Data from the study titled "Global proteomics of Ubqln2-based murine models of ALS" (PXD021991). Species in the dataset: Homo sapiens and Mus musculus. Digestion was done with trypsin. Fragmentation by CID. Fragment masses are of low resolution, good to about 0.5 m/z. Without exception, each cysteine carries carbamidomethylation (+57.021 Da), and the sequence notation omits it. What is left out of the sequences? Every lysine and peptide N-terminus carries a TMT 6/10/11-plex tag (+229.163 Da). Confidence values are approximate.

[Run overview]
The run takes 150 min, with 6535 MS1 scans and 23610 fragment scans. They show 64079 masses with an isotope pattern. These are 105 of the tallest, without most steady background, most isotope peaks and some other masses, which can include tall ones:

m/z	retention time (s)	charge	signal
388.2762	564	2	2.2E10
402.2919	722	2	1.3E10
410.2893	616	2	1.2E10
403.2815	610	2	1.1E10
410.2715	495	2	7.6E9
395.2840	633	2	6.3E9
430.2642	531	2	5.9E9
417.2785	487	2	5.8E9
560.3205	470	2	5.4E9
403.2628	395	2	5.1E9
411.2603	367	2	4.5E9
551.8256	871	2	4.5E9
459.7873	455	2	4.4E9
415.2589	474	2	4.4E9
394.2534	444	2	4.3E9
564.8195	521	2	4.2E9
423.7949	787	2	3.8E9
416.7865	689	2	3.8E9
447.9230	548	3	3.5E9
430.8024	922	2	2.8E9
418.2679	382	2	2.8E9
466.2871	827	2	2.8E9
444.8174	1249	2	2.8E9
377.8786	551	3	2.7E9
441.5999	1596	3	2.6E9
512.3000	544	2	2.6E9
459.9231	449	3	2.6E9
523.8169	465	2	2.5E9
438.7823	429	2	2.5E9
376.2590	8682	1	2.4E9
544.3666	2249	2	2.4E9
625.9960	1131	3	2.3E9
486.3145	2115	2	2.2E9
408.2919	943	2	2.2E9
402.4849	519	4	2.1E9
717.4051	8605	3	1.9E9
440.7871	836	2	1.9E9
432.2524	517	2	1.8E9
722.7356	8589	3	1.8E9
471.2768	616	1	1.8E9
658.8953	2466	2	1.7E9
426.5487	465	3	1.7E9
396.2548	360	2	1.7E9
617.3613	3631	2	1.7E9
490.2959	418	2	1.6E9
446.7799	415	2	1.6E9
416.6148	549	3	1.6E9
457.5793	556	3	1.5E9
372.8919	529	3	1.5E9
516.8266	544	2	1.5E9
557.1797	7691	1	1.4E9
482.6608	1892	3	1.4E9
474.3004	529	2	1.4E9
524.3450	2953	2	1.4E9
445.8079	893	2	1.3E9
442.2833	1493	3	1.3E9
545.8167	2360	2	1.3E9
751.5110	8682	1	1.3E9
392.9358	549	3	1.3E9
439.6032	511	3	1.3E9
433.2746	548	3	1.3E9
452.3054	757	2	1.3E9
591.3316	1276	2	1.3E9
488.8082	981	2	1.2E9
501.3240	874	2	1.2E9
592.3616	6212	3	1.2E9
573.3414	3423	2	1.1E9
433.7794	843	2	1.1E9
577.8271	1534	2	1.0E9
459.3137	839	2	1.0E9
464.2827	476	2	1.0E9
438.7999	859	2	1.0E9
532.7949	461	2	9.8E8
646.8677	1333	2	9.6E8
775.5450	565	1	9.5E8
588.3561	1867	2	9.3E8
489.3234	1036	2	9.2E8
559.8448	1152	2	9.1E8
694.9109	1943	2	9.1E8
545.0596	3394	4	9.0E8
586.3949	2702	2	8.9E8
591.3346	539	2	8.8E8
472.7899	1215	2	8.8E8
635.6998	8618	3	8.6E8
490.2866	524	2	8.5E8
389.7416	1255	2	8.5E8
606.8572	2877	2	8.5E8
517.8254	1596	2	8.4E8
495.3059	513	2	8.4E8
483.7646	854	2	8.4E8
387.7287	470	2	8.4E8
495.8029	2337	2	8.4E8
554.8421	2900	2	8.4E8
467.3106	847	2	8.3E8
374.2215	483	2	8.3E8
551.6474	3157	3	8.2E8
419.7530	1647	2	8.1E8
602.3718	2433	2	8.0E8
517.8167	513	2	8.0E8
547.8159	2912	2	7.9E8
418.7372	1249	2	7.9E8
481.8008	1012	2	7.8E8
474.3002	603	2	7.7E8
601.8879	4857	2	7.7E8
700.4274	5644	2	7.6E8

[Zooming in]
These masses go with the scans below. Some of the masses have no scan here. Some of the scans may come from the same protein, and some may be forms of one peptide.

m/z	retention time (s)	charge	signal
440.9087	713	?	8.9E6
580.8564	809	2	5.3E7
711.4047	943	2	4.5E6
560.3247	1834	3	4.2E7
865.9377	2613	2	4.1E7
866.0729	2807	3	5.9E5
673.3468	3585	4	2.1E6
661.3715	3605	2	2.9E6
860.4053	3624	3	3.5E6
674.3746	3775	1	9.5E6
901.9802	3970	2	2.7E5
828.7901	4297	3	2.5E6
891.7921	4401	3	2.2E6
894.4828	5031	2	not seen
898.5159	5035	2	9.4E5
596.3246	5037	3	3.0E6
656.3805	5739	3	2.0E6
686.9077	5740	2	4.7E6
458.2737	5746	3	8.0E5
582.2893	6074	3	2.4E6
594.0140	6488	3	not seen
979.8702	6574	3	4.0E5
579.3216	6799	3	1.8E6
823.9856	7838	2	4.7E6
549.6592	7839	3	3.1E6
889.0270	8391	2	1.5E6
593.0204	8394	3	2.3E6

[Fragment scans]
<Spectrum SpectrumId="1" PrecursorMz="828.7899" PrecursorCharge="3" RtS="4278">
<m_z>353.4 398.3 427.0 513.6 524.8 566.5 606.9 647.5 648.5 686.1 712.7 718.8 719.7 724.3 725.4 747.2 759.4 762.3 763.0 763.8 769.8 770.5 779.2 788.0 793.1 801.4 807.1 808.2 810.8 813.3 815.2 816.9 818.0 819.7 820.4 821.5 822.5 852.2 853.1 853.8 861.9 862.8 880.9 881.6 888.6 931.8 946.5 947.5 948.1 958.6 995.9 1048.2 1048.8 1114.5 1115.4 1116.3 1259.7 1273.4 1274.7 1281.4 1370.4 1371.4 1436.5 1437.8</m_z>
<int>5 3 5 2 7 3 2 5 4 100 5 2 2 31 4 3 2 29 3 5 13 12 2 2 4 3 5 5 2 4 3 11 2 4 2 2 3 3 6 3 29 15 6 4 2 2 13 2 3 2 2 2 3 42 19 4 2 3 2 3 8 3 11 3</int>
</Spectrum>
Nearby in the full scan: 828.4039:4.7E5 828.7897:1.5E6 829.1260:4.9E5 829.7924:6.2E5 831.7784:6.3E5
Interpretation: PAPAPVPSPAPPQPVQPGPPGGSR
Confidence: 90%
From: Rabphilin-3A (Rph3a, P47708)
Marked peaks: 398.3 -> b2 | 524.8 -> y11++ | 686.1 -> y14++ | 718.8 -> b13++ | 724.3 -> y8 | 725.4 -> y8 iso1 | 762.3 -> b6 | 769.8 -> y16++ | 813.3 -> y17++ | 816.9 -> b15++ | 852.2 -> y9 | 861.9 -> y18++ | 880.9 -> b16++ | 946.5 -> b8 | 947.5 -> b8 iso1 | 1114.5 -> b10 | 1115.4 -> b10 iso1 | 1273.4 -> y13 | 1370.4 -> y14 | 1371.4 -> y14 iso1 | 1436.5 -> b13

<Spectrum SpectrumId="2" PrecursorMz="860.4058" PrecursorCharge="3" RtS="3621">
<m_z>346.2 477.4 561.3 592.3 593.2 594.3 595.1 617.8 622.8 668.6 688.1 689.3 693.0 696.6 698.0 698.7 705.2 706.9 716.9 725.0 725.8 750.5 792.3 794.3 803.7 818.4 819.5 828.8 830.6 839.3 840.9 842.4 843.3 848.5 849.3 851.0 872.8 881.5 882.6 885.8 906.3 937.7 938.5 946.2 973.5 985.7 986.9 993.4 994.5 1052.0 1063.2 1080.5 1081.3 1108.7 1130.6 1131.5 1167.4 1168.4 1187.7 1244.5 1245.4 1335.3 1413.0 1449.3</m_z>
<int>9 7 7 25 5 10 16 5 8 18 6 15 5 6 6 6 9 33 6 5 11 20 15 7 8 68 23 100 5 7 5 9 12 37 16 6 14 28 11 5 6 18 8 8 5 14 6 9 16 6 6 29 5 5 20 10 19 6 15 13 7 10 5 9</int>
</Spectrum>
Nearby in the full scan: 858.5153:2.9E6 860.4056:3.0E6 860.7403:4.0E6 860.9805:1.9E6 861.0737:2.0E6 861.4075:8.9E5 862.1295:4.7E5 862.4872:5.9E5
Interpretation: MSLQEPSQGGPASSSNSLDMNGR
Confidence: 99%
From: Calcium/calmodulin-dependent protein kinase kinase 2 (Camkk2, Q8C078)
Marked peaks: 346.2 -> y3 | 561.3 -> b3 | 592.3 -> y5 | 593.2 -> y5 iso1 | 594.3 -> b9++ | 668.6 -> y13++ | 689.3 -> b4 | 698.0 -> b12-H2O++ | 705.2 -> y6 | 706.9 -> b12++ | 750.5 -> b13++ | 792.3 -> y7 | 818.4 -> b5 | 819.5 -> b5 iso1 | 828.8 -> b15-H2O++ | 881.5 -> y18++ | 906.3 -> y8 | 946.2 -> y19++ | 985.7 -> b18-H2O++ | 993.4 -> y9 | 994.5 -> b18++ | 1052.0 -> b19++ | 1080.5 -> y10 | 1081.3 -> y10 iso1 | 1108.7 -> b20-H2O++ | 1130.6 -> b8 | 1131.5 -> b8 iso1 | 1167.4 -> y11 | 1168.4 -> y11 iso1 | 1187.7 -> b9 | 1244.5 -> b10 | 1245.4 -> b10 iso1

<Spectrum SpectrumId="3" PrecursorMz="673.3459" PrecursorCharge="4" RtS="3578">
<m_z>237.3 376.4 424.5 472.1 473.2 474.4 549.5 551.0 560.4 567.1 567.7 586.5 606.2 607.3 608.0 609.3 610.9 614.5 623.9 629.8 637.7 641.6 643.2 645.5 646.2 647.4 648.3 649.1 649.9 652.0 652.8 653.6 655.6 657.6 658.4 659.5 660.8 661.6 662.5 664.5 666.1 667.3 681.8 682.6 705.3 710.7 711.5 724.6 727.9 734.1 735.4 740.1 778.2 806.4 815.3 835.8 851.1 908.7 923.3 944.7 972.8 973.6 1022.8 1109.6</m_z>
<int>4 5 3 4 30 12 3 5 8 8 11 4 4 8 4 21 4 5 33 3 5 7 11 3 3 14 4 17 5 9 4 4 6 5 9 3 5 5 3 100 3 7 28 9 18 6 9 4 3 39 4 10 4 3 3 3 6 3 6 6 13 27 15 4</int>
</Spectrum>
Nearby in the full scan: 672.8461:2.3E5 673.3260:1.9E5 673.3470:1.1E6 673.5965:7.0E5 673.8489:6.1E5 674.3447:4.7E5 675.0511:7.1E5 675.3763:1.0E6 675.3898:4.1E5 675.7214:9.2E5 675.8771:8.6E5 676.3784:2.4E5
Interpretation: M(+15.99)SESAPLPETHQFGEGVSSPK picked at isotope +1
Confidence: 70%
From: Neurosecretory protein VGF (Vgf, Q0VGU4), if the peptide is right
Marked peaks: 473.2 -> y2 | 474.4 -> y2 iso1 | 560.4 -> y3 | 623.9 -> y10-H2O++ | 647.4 -> y4 | 648.3 -> y4 iso1 | 972.8 -> b16++

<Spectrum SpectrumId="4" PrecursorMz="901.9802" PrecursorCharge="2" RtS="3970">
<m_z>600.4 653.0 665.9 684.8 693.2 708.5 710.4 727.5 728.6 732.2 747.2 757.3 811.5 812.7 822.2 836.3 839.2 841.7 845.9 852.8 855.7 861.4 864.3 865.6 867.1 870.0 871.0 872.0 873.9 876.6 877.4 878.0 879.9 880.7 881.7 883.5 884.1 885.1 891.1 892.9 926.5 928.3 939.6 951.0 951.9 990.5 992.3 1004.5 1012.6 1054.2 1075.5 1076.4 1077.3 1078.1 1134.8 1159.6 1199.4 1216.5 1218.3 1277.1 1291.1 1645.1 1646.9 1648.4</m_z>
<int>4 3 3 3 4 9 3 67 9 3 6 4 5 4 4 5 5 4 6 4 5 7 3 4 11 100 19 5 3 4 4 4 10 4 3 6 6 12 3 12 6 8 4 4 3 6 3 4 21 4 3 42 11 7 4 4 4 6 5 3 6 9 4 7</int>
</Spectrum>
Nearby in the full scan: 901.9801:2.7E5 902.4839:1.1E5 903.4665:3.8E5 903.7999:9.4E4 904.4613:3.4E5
Interpretation: VTESM(+15.99)APDPLTLQR
Confidence: 60%
From: Serine/threonine-protein kinase LMTK1 (Aatk, Q80YE4), if the peptide is right
Marked peaks: 710.4 -> y6-NH3 | 727.5 -> y6 | 728.6 -> y6 iso1 | 892.9 -> p-H2O++ | 939.6 -> y8 | 1076.4 -> b8 | 1077.3 -> b8 iso1

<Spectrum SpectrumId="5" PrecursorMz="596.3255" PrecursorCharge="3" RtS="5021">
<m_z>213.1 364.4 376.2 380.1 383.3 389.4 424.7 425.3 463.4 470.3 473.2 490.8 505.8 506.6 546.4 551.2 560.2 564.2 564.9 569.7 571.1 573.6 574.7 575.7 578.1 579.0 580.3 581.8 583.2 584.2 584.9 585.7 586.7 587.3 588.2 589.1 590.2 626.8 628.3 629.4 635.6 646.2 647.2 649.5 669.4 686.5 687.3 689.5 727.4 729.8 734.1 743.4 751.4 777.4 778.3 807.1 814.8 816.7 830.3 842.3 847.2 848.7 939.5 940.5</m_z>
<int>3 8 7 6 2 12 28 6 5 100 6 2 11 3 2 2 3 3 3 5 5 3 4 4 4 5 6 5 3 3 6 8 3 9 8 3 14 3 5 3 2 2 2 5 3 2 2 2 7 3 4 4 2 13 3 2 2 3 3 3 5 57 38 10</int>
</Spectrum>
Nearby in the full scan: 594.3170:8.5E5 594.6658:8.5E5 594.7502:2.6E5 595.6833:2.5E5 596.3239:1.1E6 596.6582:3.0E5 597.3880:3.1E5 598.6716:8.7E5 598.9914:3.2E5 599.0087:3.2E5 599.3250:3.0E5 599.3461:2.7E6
Interpretation: VTESMAPDPLTLQR
Confidence: 90%
From: Serine/threonine-protein kinase LMTK1 (Aatk, Q80YE4)
Marked peaks: 364.4 -> y6++ | 389.4 -> b5++ | 424.7 -> b6++ | 470.3 -> y8++ | 505.8 -> y9++ | 727.4 -> y6 | 777.4 -> b5 | 778.3 -> b5 iso1 | 842.3 -> y7 | 848.7 -> b6 | 939.5 -> y8 | 940.5 -> y8 iso1

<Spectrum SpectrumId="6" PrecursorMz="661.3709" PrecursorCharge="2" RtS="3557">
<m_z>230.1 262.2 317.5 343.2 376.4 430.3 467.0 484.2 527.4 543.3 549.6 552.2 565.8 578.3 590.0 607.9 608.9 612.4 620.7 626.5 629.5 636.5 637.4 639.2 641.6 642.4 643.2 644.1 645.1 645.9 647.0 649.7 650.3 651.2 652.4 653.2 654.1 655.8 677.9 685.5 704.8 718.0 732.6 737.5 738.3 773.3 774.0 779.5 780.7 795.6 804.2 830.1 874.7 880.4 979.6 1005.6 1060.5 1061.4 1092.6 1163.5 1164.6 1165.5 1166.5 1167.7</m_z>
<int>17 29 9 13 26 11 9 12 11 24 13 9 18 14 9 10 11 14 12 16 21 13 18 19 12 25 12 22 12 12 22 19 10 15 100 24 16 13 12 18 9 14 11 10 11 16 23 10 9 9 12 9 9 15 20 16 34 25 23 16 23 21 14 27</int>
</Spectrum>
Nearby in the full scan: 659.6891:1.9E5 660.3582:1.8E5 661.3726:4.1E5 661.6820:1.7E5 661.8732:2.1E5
Interpretation: SLLVMTGESR
Confidence: 98%
From: tRNA (carboxymethyluridine(34)-5-O)-methyltransferase ALKBH8 (Alkbh8, Q80Y20)
Marked peaks: 262.2 -> y2 | 430.3 -> b2 | 543.3 -> b3 | 642.4 -> b4 | 652.4 -> p-H2O++ | 779.5 -> y7 | 1005.6 -> y9 | 1060.5 -> b8 | 1061.4 -> b8 iso1

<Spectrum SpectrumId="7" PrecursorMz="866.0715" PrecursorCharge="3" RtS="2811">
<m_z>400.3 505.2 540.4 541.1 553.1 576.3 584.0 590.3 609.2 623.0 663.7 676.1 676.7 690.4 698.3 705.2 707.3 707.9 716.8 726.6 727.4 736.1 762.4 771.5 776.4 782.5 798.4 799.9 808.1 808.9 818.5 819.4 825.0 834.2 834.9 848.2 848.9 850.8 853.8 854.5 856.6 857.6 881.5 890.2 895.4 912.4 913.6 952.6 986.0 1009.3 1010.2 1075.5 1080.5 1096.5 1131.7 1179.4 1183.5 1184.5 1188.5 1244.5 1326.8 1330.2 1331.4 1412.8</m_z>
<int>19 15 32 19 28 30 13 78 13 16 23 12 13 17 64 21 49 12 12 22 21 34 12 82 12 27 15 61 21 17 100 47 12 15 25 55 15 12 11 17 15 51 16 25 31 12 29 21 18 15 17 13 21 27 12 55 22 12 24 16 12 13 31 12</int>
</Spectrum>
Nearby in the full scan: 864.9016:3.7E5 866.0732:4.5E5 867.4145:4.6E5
Interpretation: MSLQEPSQGGPASSSNSLDM(+15.99)NGR picked at isotope +1
Confidence: 70%
From: Calcium/calmodulin-dependent protein kinase kinase 2 (Camkk2, Q8C078), if the peptide is right
Marked peaks: 505.2 -> y9++ | 676.7 -> y13++ | 705.2 -> y14++ | 707.3 -> b12++ | 818.5 -> b5 | 819.4 -> b5 iso1 | 1009.3 -> y9 | 1096.5 -> y10 | 1183.5 -> y11 | 1184.5 -> y11 iso1 | 1244.5 -> b10 | 1412.8 -> b12

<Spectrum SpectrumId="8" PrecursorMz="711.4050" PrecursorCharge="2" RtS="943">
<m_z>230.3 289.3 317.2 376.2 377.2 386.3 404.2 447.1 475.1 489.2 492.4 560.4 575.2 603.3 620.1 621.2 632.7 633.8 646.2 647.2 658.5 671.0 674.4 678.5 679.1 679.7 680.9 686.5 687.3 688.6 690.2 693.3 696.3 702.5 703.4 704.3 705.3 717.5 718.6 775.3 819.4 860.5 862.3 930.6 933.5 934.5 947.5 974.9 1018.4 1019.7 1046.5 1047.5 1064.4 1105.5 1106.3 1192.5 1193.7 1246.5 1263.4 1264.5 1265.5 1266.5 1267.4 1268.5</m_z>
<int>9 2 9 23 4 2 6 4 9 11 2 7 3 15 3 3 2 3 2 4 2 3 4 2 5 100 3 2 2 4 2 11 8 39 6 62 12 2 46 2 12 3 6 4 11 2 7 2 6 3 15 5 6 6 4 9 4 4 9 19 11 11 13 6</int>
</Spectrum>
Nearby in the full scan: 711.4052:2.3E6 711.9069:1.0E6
Interpretation: SSAQN(+0.98)GSALK
Confidence: 99%
From: Serine/threonine-protein kinase MRCK alpha (Cdc42bpa, Q3UU96)
Marked peaks: 289.3 -> a1 | 317.2 -> b1 | 376.2 -> y1 or a2 | 386.3 -> b2-H2O | 404.2 -> b2 | 447.1 -> a3 | 475.1 -> b3 | 489.2 -> y2 | 560.4 -> y3 | 575.2 -> a4 | 603.3 -> b4 | 647.2 -> y4 | 686.5 -> y5-H2O | 702.5 -> p-H2O++ | 704.3 -> y5 | 705.3 -> y5 iso1 | 718.6 -> b5 | 775.3 -> b6 | 819.4 -> y6 | 862.3 -> b7 | 930.6 -> y7-NH3 | 933.5 -> b8 | 934.5 -> b8 iso1 | 947.5 -> y7 | 1046.5 -> b9 | 1047.5 -> b9 iso1 | 1105.5 -> y9 | 1106.3 -> y9 iso1

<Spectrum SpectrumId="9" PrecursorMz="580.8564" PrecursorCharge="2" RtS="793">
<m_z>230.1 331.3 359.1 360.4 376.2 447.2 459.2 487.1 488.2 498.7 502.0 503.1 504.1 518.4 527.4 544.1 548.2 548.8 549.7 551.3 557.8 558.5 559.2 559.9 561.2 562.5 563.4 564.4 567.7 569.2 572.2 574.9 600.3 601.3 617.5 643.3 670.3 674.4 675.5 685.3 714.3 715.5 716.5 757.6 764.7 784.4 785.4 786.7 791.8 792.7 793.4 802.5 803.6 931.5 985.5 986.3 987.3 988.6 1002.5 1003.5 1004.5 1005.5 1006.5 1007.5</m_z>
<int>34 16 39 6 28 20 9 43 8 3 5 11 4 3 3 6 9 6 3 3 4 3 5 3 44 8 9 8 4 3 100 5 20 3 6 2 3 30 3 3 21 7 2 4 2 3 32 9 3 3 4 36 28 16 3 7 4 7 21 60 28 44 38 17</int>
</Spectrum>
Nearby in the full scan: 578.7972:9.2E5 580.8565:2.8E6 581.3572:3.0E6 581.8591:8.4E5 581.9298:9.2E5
Interpretation: EGAGVAAK
Confidence: 98%
From: RING finger protein 228 (RNF228, A0A7I2V3R4, Homo sapiens)
Marked peaks: 331.3 -> a1 | 359.1 -> b1 | 376.2 -> y1 | 447.2 -> y2 | 459.2 -> a3 | 487.1 -> b3 | 488.2 -> b3 iso1 | 518.4 -> y3 | 544.1 -> b4 | 600.3 -> y4-NH3 | 601.3 -> y4-NH3 iso1 | 643.3 -> b5 | 674.4 -> y5 | 675.5 -> y5 iso1 | 714.3 -> b6 | 715.5 -> b6 iso1 | 784.4 -> y7-H2O | 785.4 -> b7 | 802.5 -> y7

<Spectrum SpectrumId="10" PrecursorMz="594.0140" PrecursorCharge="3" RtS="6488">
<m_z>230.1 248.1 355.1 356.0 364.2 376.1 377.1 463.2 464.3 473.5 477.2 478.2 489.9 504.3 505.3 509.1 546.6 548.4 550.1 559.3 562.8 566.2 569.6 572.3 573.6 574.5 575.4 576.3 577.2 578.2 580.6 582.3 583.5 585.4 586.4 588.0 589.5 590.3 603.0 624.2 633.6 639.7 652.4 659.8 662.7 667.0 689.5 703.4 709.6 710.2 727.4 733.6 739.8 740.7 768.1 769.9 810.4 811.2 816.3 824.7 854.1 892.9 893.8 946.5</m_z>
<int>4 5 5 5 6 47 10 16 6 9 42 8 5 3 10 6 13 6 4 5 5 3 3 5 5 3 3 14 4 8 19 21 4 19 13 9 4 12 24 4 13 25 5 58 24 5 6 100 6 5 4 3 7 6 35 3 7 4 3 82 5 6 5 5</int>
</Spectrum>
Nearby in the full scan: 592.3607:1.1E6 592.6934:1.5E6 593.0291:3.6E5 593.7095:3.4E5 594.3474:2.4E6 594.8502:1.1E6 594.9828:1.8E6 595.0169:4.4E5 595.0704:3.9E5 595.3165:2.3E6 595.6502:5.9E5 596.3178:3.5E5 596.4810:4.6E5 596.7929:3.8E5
Interpretation: MTASAASELILSK
Confidence: 80%
From: Calcium-dependent secretion activator 1 (Cadps, Q80TJ1), if the peptide is right
Marked peaks: 376.1 -> y1 | 377.1 -> y1 iso1 | 463.2 -> y2 | 464.3 -> y2 iso1 | 505.3 -> a3 | 546.6 -> b9++ | 576.3 -> y3 | 577.2 -> y3 iso1 | 580.6 -> y9++ | 588.0 -> p-H2O+++ | 603.0 -> b10++ | 659.8 -> y11++ or b11++ | 689.5 -> y4 | 703.4 -> b12++

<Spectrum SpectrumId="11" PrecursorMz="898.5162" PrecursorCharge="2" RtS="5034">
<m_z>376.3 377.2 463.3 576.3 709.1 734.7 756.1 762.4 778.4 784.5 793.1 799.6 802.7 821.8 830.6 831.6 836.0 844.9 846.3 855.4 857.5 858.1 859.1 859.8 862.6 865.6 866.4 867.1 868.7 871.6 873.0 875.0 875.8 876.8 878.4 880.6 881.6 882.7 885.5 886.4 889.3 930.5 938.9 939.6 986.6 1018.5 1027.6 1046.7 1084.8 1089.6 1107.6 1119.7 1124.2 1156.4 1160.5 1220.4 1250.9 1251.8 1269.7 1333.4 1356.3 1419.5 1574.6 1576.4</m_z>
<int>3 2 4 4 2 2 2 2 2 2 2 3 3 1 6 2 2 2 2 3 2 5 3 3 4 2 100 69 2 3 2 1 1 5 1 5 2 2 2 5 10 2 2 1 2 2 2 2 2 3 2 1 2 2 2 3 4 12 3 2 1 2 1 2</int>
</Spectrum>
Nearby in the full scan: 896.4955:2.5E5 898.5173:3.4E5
Interpretation: M(+15.99)TASAASELILSK
Confidence: 90%
From: Calcium-dependent secretion activator 1 (Cadps, Q80TJ1)
Marked peaks: 376.3 -> y1 | 463.3 -> y2 | 576.3 -> y3 | 784.5 -> y5-H2O | 802.7 -> y5 | 889.3 -> p-H2O++ | 1018.5 -> y7 | 1107.6 -> b9

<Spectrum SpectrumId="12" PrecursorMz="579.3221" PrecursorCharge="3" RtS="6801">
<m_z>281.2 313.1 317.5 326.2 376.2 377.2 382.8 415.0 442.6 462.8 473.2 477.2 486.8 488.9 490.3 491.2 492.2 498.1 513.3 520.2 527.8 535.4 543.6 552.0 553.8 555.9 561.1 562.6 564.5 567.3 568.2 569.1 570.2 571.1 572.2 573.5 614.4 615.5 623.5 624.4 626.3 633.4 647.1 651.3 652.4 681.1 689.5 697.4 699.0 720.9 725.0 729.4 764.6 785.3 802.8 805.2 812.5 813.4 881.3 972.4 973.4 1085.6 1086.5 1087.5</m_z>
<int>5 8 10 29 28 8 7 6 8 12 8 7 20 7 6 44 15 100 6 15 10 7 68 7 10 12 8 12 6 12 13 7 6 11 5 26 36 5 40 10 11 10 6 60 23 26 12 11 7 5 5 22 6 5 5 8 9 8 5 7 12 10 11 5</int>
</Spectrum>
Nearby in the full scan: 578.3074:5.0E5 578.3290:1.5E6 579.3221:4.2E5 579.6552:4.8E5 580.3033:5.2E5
Interpretation: LVALADCLCDK
Confidence: 99%
From: E3 ubiquitin-protein ligase listerin (Ltn1, Q6A009)
Marked peaks: 326.2 -> y3++ | 376.2 -> y1 | 377.2 -> y1 iso1 | 382.8 -> y4++ | 462.8 -> y5++ | 473.2 -> y2-H2O | 486.8 -> b7++ | 491.2 -> y2 | 492.2 -> y2 iso1 | 513.3 -> b3 | 520.2 -> y6++ | 543.6 -> b8++ | 555.9 -> y7++ | 573.5 -> p-H2O+++ | 614.4 -> b9-H2O++ | 623.5 -> b9++ | 626.3 -> b4 | 651.3 -> y3 | 652.4 -> y3 iso1 | 681.1 -> b10++ | 697.4 -> b5 or y10++ | 812.5 -> b6 | 972.4 -> b7 | 1085.6 -> b8

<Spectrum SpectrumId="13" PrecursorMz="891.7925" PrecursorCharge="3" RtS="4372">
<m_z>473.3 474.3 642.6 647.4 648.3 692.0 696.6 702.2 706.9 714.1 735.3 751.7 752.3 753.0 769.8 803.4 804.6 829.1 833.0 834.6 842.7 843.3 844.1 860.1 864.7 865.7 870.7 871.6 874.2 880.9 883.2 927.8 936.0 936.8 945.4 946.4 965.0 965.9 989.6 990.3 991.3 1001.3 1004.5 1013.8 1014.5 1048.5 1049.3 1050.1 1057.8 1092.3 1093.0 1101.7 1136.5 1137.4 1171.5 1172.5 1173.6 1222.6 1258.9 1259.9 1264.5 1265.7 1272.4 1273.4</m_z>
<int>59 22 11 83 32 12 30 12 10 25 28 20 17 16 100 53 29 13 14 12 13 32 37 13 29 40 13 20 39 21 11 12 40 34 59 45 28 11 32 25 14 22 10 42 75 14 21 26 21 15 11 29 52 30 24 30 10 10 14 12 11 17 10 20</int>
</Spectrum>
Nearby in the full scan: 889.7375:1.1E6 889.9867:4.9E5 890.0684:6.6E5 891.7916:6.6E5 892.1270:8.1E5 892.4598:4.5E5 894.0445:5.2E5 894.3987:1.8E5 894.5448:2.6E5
Interpretation: MSESAPLPETHQFGEGVSSPK
Confidence: 99%
From: Neurosecretory protein VGF (Vgf, Q0VGU4)
Marked peaks: 473.3 -> y2 | 474.3 -> y2 iso1 | 647.4 -> y4 | 648.3 -> y4 iso1 | 735.3 -> b5 | 769.8 -> b12++ | 803.4 -> y6 | 843.3 -> b13++ | 871.6 -> b14++ | 936.0 -> b15++ | 945.4 -> b7 | 946.4 -> b7 iso1 | 989.6 -> y8 | 1013.8 -> b17++ | 1049.3 -> y18++ | 1057.8 -> b18++ | 1136.5 -> y9 | 1137.4 -> y9 iso1 | 1171.5 -> b9 | 1264.5 -> y10

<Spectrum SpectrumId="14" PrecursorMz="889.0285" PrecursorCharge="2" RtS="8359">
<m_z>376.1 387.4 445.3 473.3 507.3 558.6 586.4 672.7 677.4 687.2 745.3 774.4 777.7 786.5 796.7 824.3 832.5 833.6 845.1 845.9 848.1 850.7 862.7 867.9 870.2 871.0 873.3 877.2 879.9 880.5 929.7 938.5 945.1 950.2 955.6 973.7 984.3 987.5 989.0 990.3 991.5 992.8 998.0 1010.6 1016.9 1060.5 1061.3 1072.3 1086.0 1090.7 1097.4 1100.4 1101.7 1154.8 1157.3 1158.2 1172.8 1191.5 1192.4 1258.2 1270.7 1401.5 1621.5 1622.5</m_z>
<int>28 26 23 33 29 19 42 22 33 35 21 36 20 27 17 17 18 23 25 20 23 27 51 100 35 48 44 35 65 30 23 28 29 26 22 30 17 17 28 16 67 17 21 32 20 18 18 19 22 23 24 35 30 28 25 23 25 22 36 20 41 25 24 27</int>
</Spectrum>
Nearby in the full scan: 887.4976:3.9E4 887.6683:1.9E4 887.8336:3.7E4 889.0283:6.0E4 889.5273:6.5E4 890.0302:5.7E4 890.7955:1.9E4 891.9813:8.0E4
Interpretation: GWLTVSNIGIMK
Confidence: 99%
From: Dynamin-3 (Dnm3, Q8BZ98)
Marked peaks: 376.1 -> y1 | 445.3 -> a2 | 473.3 -> b2 | 507.3 -> y2 | 586.4 -> b3 | 677.4 -> y4 | 687.2 -> b4 | 786.5 -> b5 | 873.3 -> b6 | 879.9 -> p-H2O++ | 987.5 -> b7 | 991.5 -> y7 | 1090.7 -> y8 | 1100.4 -> b8 | 1191.5 -> y9 | 1270.7 -> b10

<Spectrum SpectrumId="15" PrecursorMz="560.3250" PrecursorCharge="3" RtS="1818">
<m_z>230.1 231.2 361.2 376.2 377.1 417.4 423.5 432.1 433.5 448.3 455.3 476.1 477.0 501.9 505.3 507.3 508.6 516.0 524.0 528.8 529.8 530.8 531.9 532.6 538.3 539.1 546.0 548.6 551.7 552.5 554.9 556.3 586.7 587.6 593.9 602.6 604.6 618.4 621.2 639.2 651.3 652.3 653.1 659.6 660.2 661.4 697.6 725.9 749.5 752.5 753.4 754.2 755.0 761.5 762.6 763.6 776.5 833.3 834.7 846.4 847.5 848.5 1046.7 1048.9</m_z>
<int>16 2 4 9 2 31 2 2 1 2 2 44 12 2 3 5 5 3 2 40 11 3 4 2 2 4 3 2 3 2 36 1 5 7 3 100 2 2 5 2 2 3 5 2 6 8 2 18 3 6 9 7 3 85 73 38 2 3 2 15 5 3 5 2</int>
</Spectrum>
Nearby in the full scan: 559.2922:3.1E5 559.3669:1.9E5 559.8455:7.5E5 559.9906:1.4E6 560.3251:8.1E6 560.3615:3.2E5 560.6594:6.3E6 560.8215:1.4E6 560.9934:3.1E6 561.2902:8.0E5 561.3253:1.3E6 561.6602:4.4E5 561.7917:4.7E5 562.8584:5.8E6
Interpretation: MDKPQNMK
Confidence: 99%
From: Calcium-dependent secretion activator 1 (Cadps, Q80TJ1)
Marked peaks: 361.2 -> b1 | 376.2 -> y1 | 377.1 -> y1 iso1 | 417.4 -> b3++ | 448.3 -> a2 | 476.1 -> b2 | 477.0 -> b2 iso1 | 507.3 -> y2 | 586.7 -> b6++ | 602.6 -> y6++ | 621.2 -> y3 | 652.3 -> b7++ | 749.5 -> y4 | 846.4 -> y5 | 847.5 -> y5 iso1

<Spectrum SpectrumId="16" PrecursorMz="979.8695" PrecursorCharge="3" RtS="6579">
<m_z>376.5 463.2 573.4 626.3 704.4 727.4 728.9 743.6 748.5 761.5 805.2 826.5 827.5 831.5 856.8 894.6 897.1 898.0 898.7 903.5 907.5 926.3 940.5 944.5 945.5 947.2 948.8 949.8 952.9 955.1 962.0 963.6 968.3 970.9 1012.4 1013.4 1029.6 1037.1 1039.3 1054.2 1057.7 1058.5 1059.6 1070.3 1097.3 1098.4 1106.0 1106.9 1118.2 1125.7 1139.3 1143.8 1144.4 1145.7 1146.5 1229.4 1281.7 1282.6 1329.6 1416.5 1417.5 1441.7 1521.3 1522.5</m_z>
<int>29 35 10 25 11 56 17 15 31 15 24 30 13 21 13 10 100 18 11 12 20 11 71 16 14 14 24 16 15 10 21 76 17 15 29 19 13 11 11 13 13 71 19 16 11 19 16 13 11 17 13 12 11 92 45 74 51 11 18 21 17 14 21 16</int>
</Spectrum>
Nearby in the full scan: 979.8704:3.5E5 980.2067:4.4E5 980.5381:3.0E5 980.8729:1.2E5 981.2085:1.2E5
Interpretation: LSQSSVNLSPSSPANNLSVVTYSK
Confidence: 99%
From: Protein ILRUN (Ilrun, Q3TT38)
Marked peaks: 376.5 -> y1 | 463.2 -> y2 | 626.3 -> y3 | 727.4 -> y4 | 748.5 -> b13-H2O++ | 761.5 -> y12++ | 805.2 -> y13++ | 826.5 -> y5 | 827.5 -> y5 iso1 | 831.5 -> b6 | 897.1 -> y15++ | 907.5 -> y6-H2O or b16++ | 940.5 -> y16++ | 963.6 -> b17++ | 1012.4 -> y7 | 1013.4 -> y7 iso1 | 1054.2 -> y18++ | 1058.5 -> b8 | 1059.6 -> b8 iso1 | 1106.0 -> b20++ | 1125.7 -> y8 | 1145.7 -> b9 | 1146.5 -> b9 iso1 | 1229.4 -> b22-H2O++ | 1281.7 -> b23++ | 1329.6 -> b11

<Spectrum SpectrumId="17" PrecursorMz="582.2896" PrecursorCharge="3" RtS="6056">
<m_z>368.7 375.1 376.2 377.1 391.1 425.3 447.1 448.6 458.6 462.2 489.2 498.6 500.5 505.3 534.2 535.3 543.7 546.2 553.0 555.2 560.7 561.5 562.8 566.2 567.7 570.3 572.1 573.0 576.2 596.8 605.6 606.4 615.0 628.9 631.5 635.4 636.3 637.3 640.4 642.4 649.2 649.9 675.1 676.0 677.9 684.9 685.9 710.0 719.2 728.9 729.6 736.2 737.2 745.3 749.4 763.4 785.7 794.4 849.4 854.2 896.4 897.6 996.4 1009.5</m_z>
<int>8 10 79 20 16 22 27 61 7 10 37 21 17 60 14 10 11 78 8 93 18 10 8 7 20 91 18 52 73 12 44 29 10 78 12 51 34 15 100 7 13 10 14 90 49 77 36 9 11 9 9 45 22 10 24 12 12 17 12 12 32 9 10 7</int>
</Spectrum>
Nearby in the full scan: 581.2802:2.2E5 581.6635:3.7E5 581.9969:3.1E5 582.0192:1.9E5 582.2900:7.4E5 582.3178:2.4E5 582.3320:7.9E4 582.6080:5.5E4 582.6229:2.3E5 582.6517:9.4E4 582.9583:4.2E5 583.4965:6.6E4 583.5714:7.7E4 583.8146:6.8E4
Interpretation: DIYQFLCNASER
Confidence: 99%
From: Tumor necrosis factor receptor superfamily member 21 (Tnfrsf21, Q9EPU5)
Marked peaks: 368.7 -> y6++ | 391.1 -> y3 | 425.3 -> y7++ | 462.2 -> y4 | 498.6 -> y8++ | 505.3 -> b6++ | 562.8 -> y9++ | 576.2 -> y5 | 642.4 -> b8++ | 677.9 -> b9++ | 736.2 -> y6 | 737.2 -> y6 iso1 | 749.4 -> b4 | 849.4 -> y7 | 896.4 -> b5 | 897.6 -> b5 iso1 | 996.4 -> y8 | 1009.5 -> b6

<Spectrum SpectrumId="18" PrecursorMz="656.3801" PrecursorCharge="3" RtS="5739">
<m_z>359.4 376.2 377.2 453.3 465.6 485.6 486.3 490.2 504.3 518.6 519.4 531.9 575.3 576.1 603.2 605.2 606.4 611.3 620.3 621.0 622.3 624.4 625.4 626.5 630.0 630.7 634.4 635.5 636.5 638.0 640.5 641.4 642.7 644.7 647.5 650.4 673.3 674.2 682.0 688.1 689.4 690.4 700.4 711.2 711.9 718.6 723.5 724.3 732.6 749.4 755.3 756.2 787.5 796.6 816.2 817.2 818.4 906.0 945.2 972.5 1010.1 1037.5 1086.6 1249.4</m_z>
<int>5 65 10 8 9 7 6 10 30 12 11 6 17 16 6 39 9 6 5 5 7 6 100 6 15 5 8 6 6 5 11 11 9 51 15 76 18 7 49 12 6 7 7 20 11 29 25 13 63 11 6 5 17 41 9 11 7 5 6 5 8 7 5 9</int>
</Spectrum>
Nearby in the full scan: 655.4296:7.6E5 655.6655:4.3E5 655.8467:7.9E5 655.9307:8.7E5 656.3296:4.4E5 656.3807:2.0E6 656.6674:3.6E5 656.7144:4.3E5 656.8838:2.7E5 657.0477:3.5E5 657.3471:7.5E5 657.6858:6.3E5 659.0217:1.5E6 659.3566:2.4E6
Interpretation: LGLQTTENYLTQK
Confidence: 99%
From: Cilia- and flagella-associated protein 97 (Cfap97, Q6ZPR1)
Marked peaks: 376.2 -> y1 | 377.2 -> y1 iso1 | 486.3 -> y2-H2O | 504.3 -> y2 | 605.2 -> y3 | 606.4 -> y3 iso1 | 624.4 -> b4-NH3 | 625.4 -> b9++ | 641.4 -> b4 | 650.4 -> p-H2O+++ | 682.0 -> b10++ | 700.4 -> y4-H2O | 723.5 -> b11-H2O++ | 732.6 -> b11++ | 787.5 -> b12-H2O++ | 796.6 -> b12++ | 972.5 -> b7 | 1086.6 -> b8

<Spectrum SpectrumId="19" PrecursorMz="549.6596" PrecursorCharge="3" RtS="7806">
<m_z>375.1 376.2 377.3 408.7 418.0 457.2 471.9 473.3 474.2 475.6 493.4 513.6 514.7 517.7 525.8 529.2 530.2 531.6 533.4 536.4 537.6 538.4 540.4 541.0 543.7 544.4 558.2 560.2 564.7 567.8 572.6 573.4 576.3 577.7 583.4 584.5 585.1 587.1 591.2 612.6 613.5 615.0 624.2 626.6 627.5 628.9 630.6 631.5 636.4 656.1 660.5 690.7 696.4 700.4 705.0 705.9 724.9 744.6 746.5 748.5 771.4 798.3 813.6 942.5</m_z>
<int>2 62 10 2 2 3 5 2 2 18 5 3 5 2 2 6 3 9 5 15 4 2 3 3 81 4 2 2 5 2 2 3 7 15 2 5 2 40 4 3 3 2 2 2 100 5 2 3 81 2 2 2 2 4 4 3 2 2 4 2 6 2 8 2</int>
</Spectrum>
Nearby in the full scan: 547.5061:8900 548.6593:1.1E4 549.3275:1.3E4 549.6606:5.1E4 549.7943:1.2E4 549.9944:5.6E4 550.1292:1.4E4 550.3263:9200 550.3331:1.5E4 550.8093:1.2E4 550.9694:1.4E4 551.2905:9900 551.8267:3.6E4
Interpretation: IDELIEETVK
Confidence: 99%
From: Calcium-dependent secretion activator 1 (Cadps, Q80TJ1)
Marked peaks: 376.2 -> y1 | 377.3 -> y1 iso1 | 475.6 -> y2 | 536.4 -> b7++ | 543.7 -> p-H2O+++ | 576.3 -> y3 | 577.7 -> b8-H2O++ | 587.1 -> b3 or b8++ | 627.5 -> b9-H2O++ | 636.4 -> b9++ | 700.4 -> b4 | 942.5 -> b6

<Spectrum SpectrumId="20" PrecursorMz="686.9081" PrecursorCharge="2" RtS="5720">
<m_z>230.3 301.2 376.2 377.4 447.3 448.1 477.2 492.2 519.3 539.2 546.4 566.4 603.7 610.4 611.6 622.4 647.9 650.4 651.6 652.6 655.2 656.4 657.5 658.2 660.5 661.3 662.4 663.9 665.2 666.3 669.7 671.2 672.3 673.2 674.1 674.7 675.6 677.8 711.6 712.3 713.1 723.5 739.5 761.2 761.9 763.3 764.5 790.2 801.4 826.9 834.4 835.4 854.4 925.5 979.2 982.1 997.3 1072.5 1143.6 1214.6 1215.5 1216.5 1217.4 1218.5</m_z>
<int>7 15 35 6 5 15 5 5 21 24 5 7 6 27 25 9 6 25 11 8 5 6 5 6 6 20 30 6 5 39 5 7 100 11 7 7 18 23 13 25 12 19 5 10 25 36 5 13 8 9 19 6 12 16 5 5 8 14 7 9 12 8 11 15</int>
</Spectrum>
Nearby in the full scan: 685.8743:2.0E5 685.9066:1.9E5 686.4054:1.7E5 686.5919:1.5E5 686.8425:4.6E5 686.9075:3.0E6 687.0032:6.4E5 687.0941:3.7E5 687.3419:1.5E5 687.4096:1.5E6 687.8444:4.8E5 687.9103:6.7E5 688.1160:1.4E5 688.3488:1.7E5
Interpretation: AFAMIAYK
Confidence: 99%
From: Poly(rC)-binding protein 3 (Pcbp3, P57722)
Marked peaks: 301.2 -> b1 | 376.2 -> y1 | 377.4 -> y1 iso1 | 448.1 -> b2 | 519.3 -> b3 | 539.2 -> y2 | 610.4 -> y3 | 650.4 -> b4 | 677.8 -> p-H2O++ | 723.5 -> y4 | 763.3 -> b5 | 834.4 -> b6 | 835.4 -> b6 iso1 | 854.4 -> y5 | 925.5 -> y6 | 1072.5 -> y7

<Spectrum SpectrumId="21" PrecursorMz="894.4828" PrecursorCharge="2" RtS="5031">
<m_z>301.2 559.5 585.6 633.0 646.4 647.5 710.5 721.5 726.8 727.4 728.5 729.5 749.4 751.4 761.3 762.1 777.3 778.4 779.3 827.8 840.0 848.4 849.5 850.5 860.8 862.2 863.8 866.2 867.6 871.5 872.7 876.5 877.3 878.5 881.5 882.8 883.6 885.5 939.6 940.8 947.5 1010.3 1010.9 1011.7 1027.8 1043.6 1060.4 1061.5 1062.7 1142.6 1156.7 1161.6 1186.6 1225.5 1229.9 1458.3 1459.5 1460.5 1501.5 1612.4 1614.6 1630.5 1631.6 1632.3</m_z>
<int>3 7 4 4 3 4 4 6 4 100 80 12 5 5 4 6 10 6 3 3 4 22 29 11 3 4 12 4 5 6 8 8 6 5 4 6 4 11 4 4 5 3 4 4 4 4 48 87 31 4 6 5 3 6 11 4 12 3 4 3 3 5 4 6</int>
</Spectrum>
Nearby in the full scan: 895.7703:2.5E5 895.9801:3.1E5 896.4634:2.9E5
Interpretation: VTESMAPDPLTLQR picked at isotope +1
Confidence: 75%
Other contenders: VTESMAPDPLTLQ(+0.98)R, 20%
From: Serine/threonine-protein kinase LMTK1 (Aatk, Q80YE4)
Marked peaks (best match): 301.2 -> a1 | 646.4 -> b4 | 727.4 -> y6 | 749.4 -> a5 | 777.3 -> b5 | 778.4 -> b5 iso1 | 848.4 -> b6 | 939.6 -> y8 | 1060.4 -> b8

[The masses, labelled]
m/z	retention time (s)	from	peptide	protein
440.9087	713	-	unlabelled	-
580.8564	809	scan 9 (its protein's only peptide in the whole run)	EGAGVAAK	RNF228 (rests on one peptide)
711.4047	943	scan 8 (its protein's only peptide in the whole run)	SSAQN(+0.98)GSALK	Cdc42bpa (rests on one peptide)
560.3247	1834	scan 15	MDKPQNMK	Cadps
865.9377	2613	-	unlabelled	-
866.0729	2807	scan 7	MSLQEPSQGGPASSSNSLDM(+15.99)NGR picked at isotope +1 (uncertain)	Camkk2, if the peptide is right
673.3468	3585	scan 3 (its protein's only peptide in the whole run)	M(+15.99)SESAPLPETHQFGEGVSSPK picked at isotope +1 (uncertain)	Vgf, if the peptide is right (rests on one peptide)
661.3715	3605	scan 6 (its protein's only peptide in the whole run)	SLLVMTGESR	Alkbh8 (rests on one peptide)
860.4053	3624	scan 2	MSLQEPSQGGPASSSNSLDMNGR	Camkk2
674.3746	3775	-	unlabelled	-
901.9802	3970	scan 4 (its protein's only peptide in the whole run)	VTESM(+15.99)APDPLTLQR (uncertain)	Aatk, if the peptide is right (rests on one peptide)
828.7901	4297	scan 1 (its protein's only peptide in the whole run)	PAPAPVPSPAPPQPVQPGPPGGSR	Rph3a (rests on one peptide)
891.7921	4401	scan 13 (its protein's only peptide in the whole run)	MSESAPLPETHQFGEGVSSPK	Vgf (rests on one peptide)
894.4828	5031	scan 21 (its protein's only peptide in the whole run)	VTESMAPDPLTLQR picked at isotope +1 (uncertain)	Aatk (rests on one peptide)
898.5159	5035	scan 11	M(+15.99)TASAASELILSK	Cadps
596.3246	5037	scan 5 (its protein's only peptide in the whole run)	VTESMAPDPLTLQR	Aatk (rests on one peptide)
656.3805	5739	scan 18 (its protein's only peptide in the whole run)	LGLQTTENYLTQK	Cfap97 (rests on one peptide)
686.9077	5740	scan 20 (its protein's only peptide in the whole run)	AFAMIAYK	Pcbp3 (rests on one peptide)
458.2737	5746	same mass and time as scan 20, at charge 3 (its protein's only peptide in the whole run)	AFAMIAYK	Pcbp3 (rests on one peptide)
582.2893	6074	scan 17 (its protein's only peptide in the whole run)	DIYQFLCNASER	Tnfrsf21 (rests on one peptide)
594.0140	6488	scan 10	MTASAASELILSK (uncertain)	Cadps, if the peptide is right
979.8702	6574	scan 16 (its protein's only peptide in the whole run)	LSQSSVNLSPSSPANNLSVVTYSK	Ilrun (rests on one peptide)
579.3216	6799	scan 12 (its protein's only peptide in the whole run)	LVALADCLCDK	Ltn1 (rests on one peptide)
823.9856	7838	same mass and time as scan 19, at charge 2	IDELIEETVK	Cadps
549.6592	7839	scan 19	IDELIEETVK	Cadps
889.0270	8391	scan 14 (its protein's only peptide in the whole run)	GWLTVSNIGIMK	Dnm3 (rests on one peptide)
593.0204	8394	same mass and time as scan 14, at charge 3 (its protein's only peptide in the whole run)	GWLTVSNIGIMK	Dnm3 (rests on one peptide)

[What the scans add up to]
- Scans 11, 15 and 19: 3 peptides of Calcium-dependent secretion activator 1 (Cadps, Q80TJ1). These scans cover residues 256-268, 514-521 and 1168-1177 of its 1355 residues. Scan 10 may belong here too.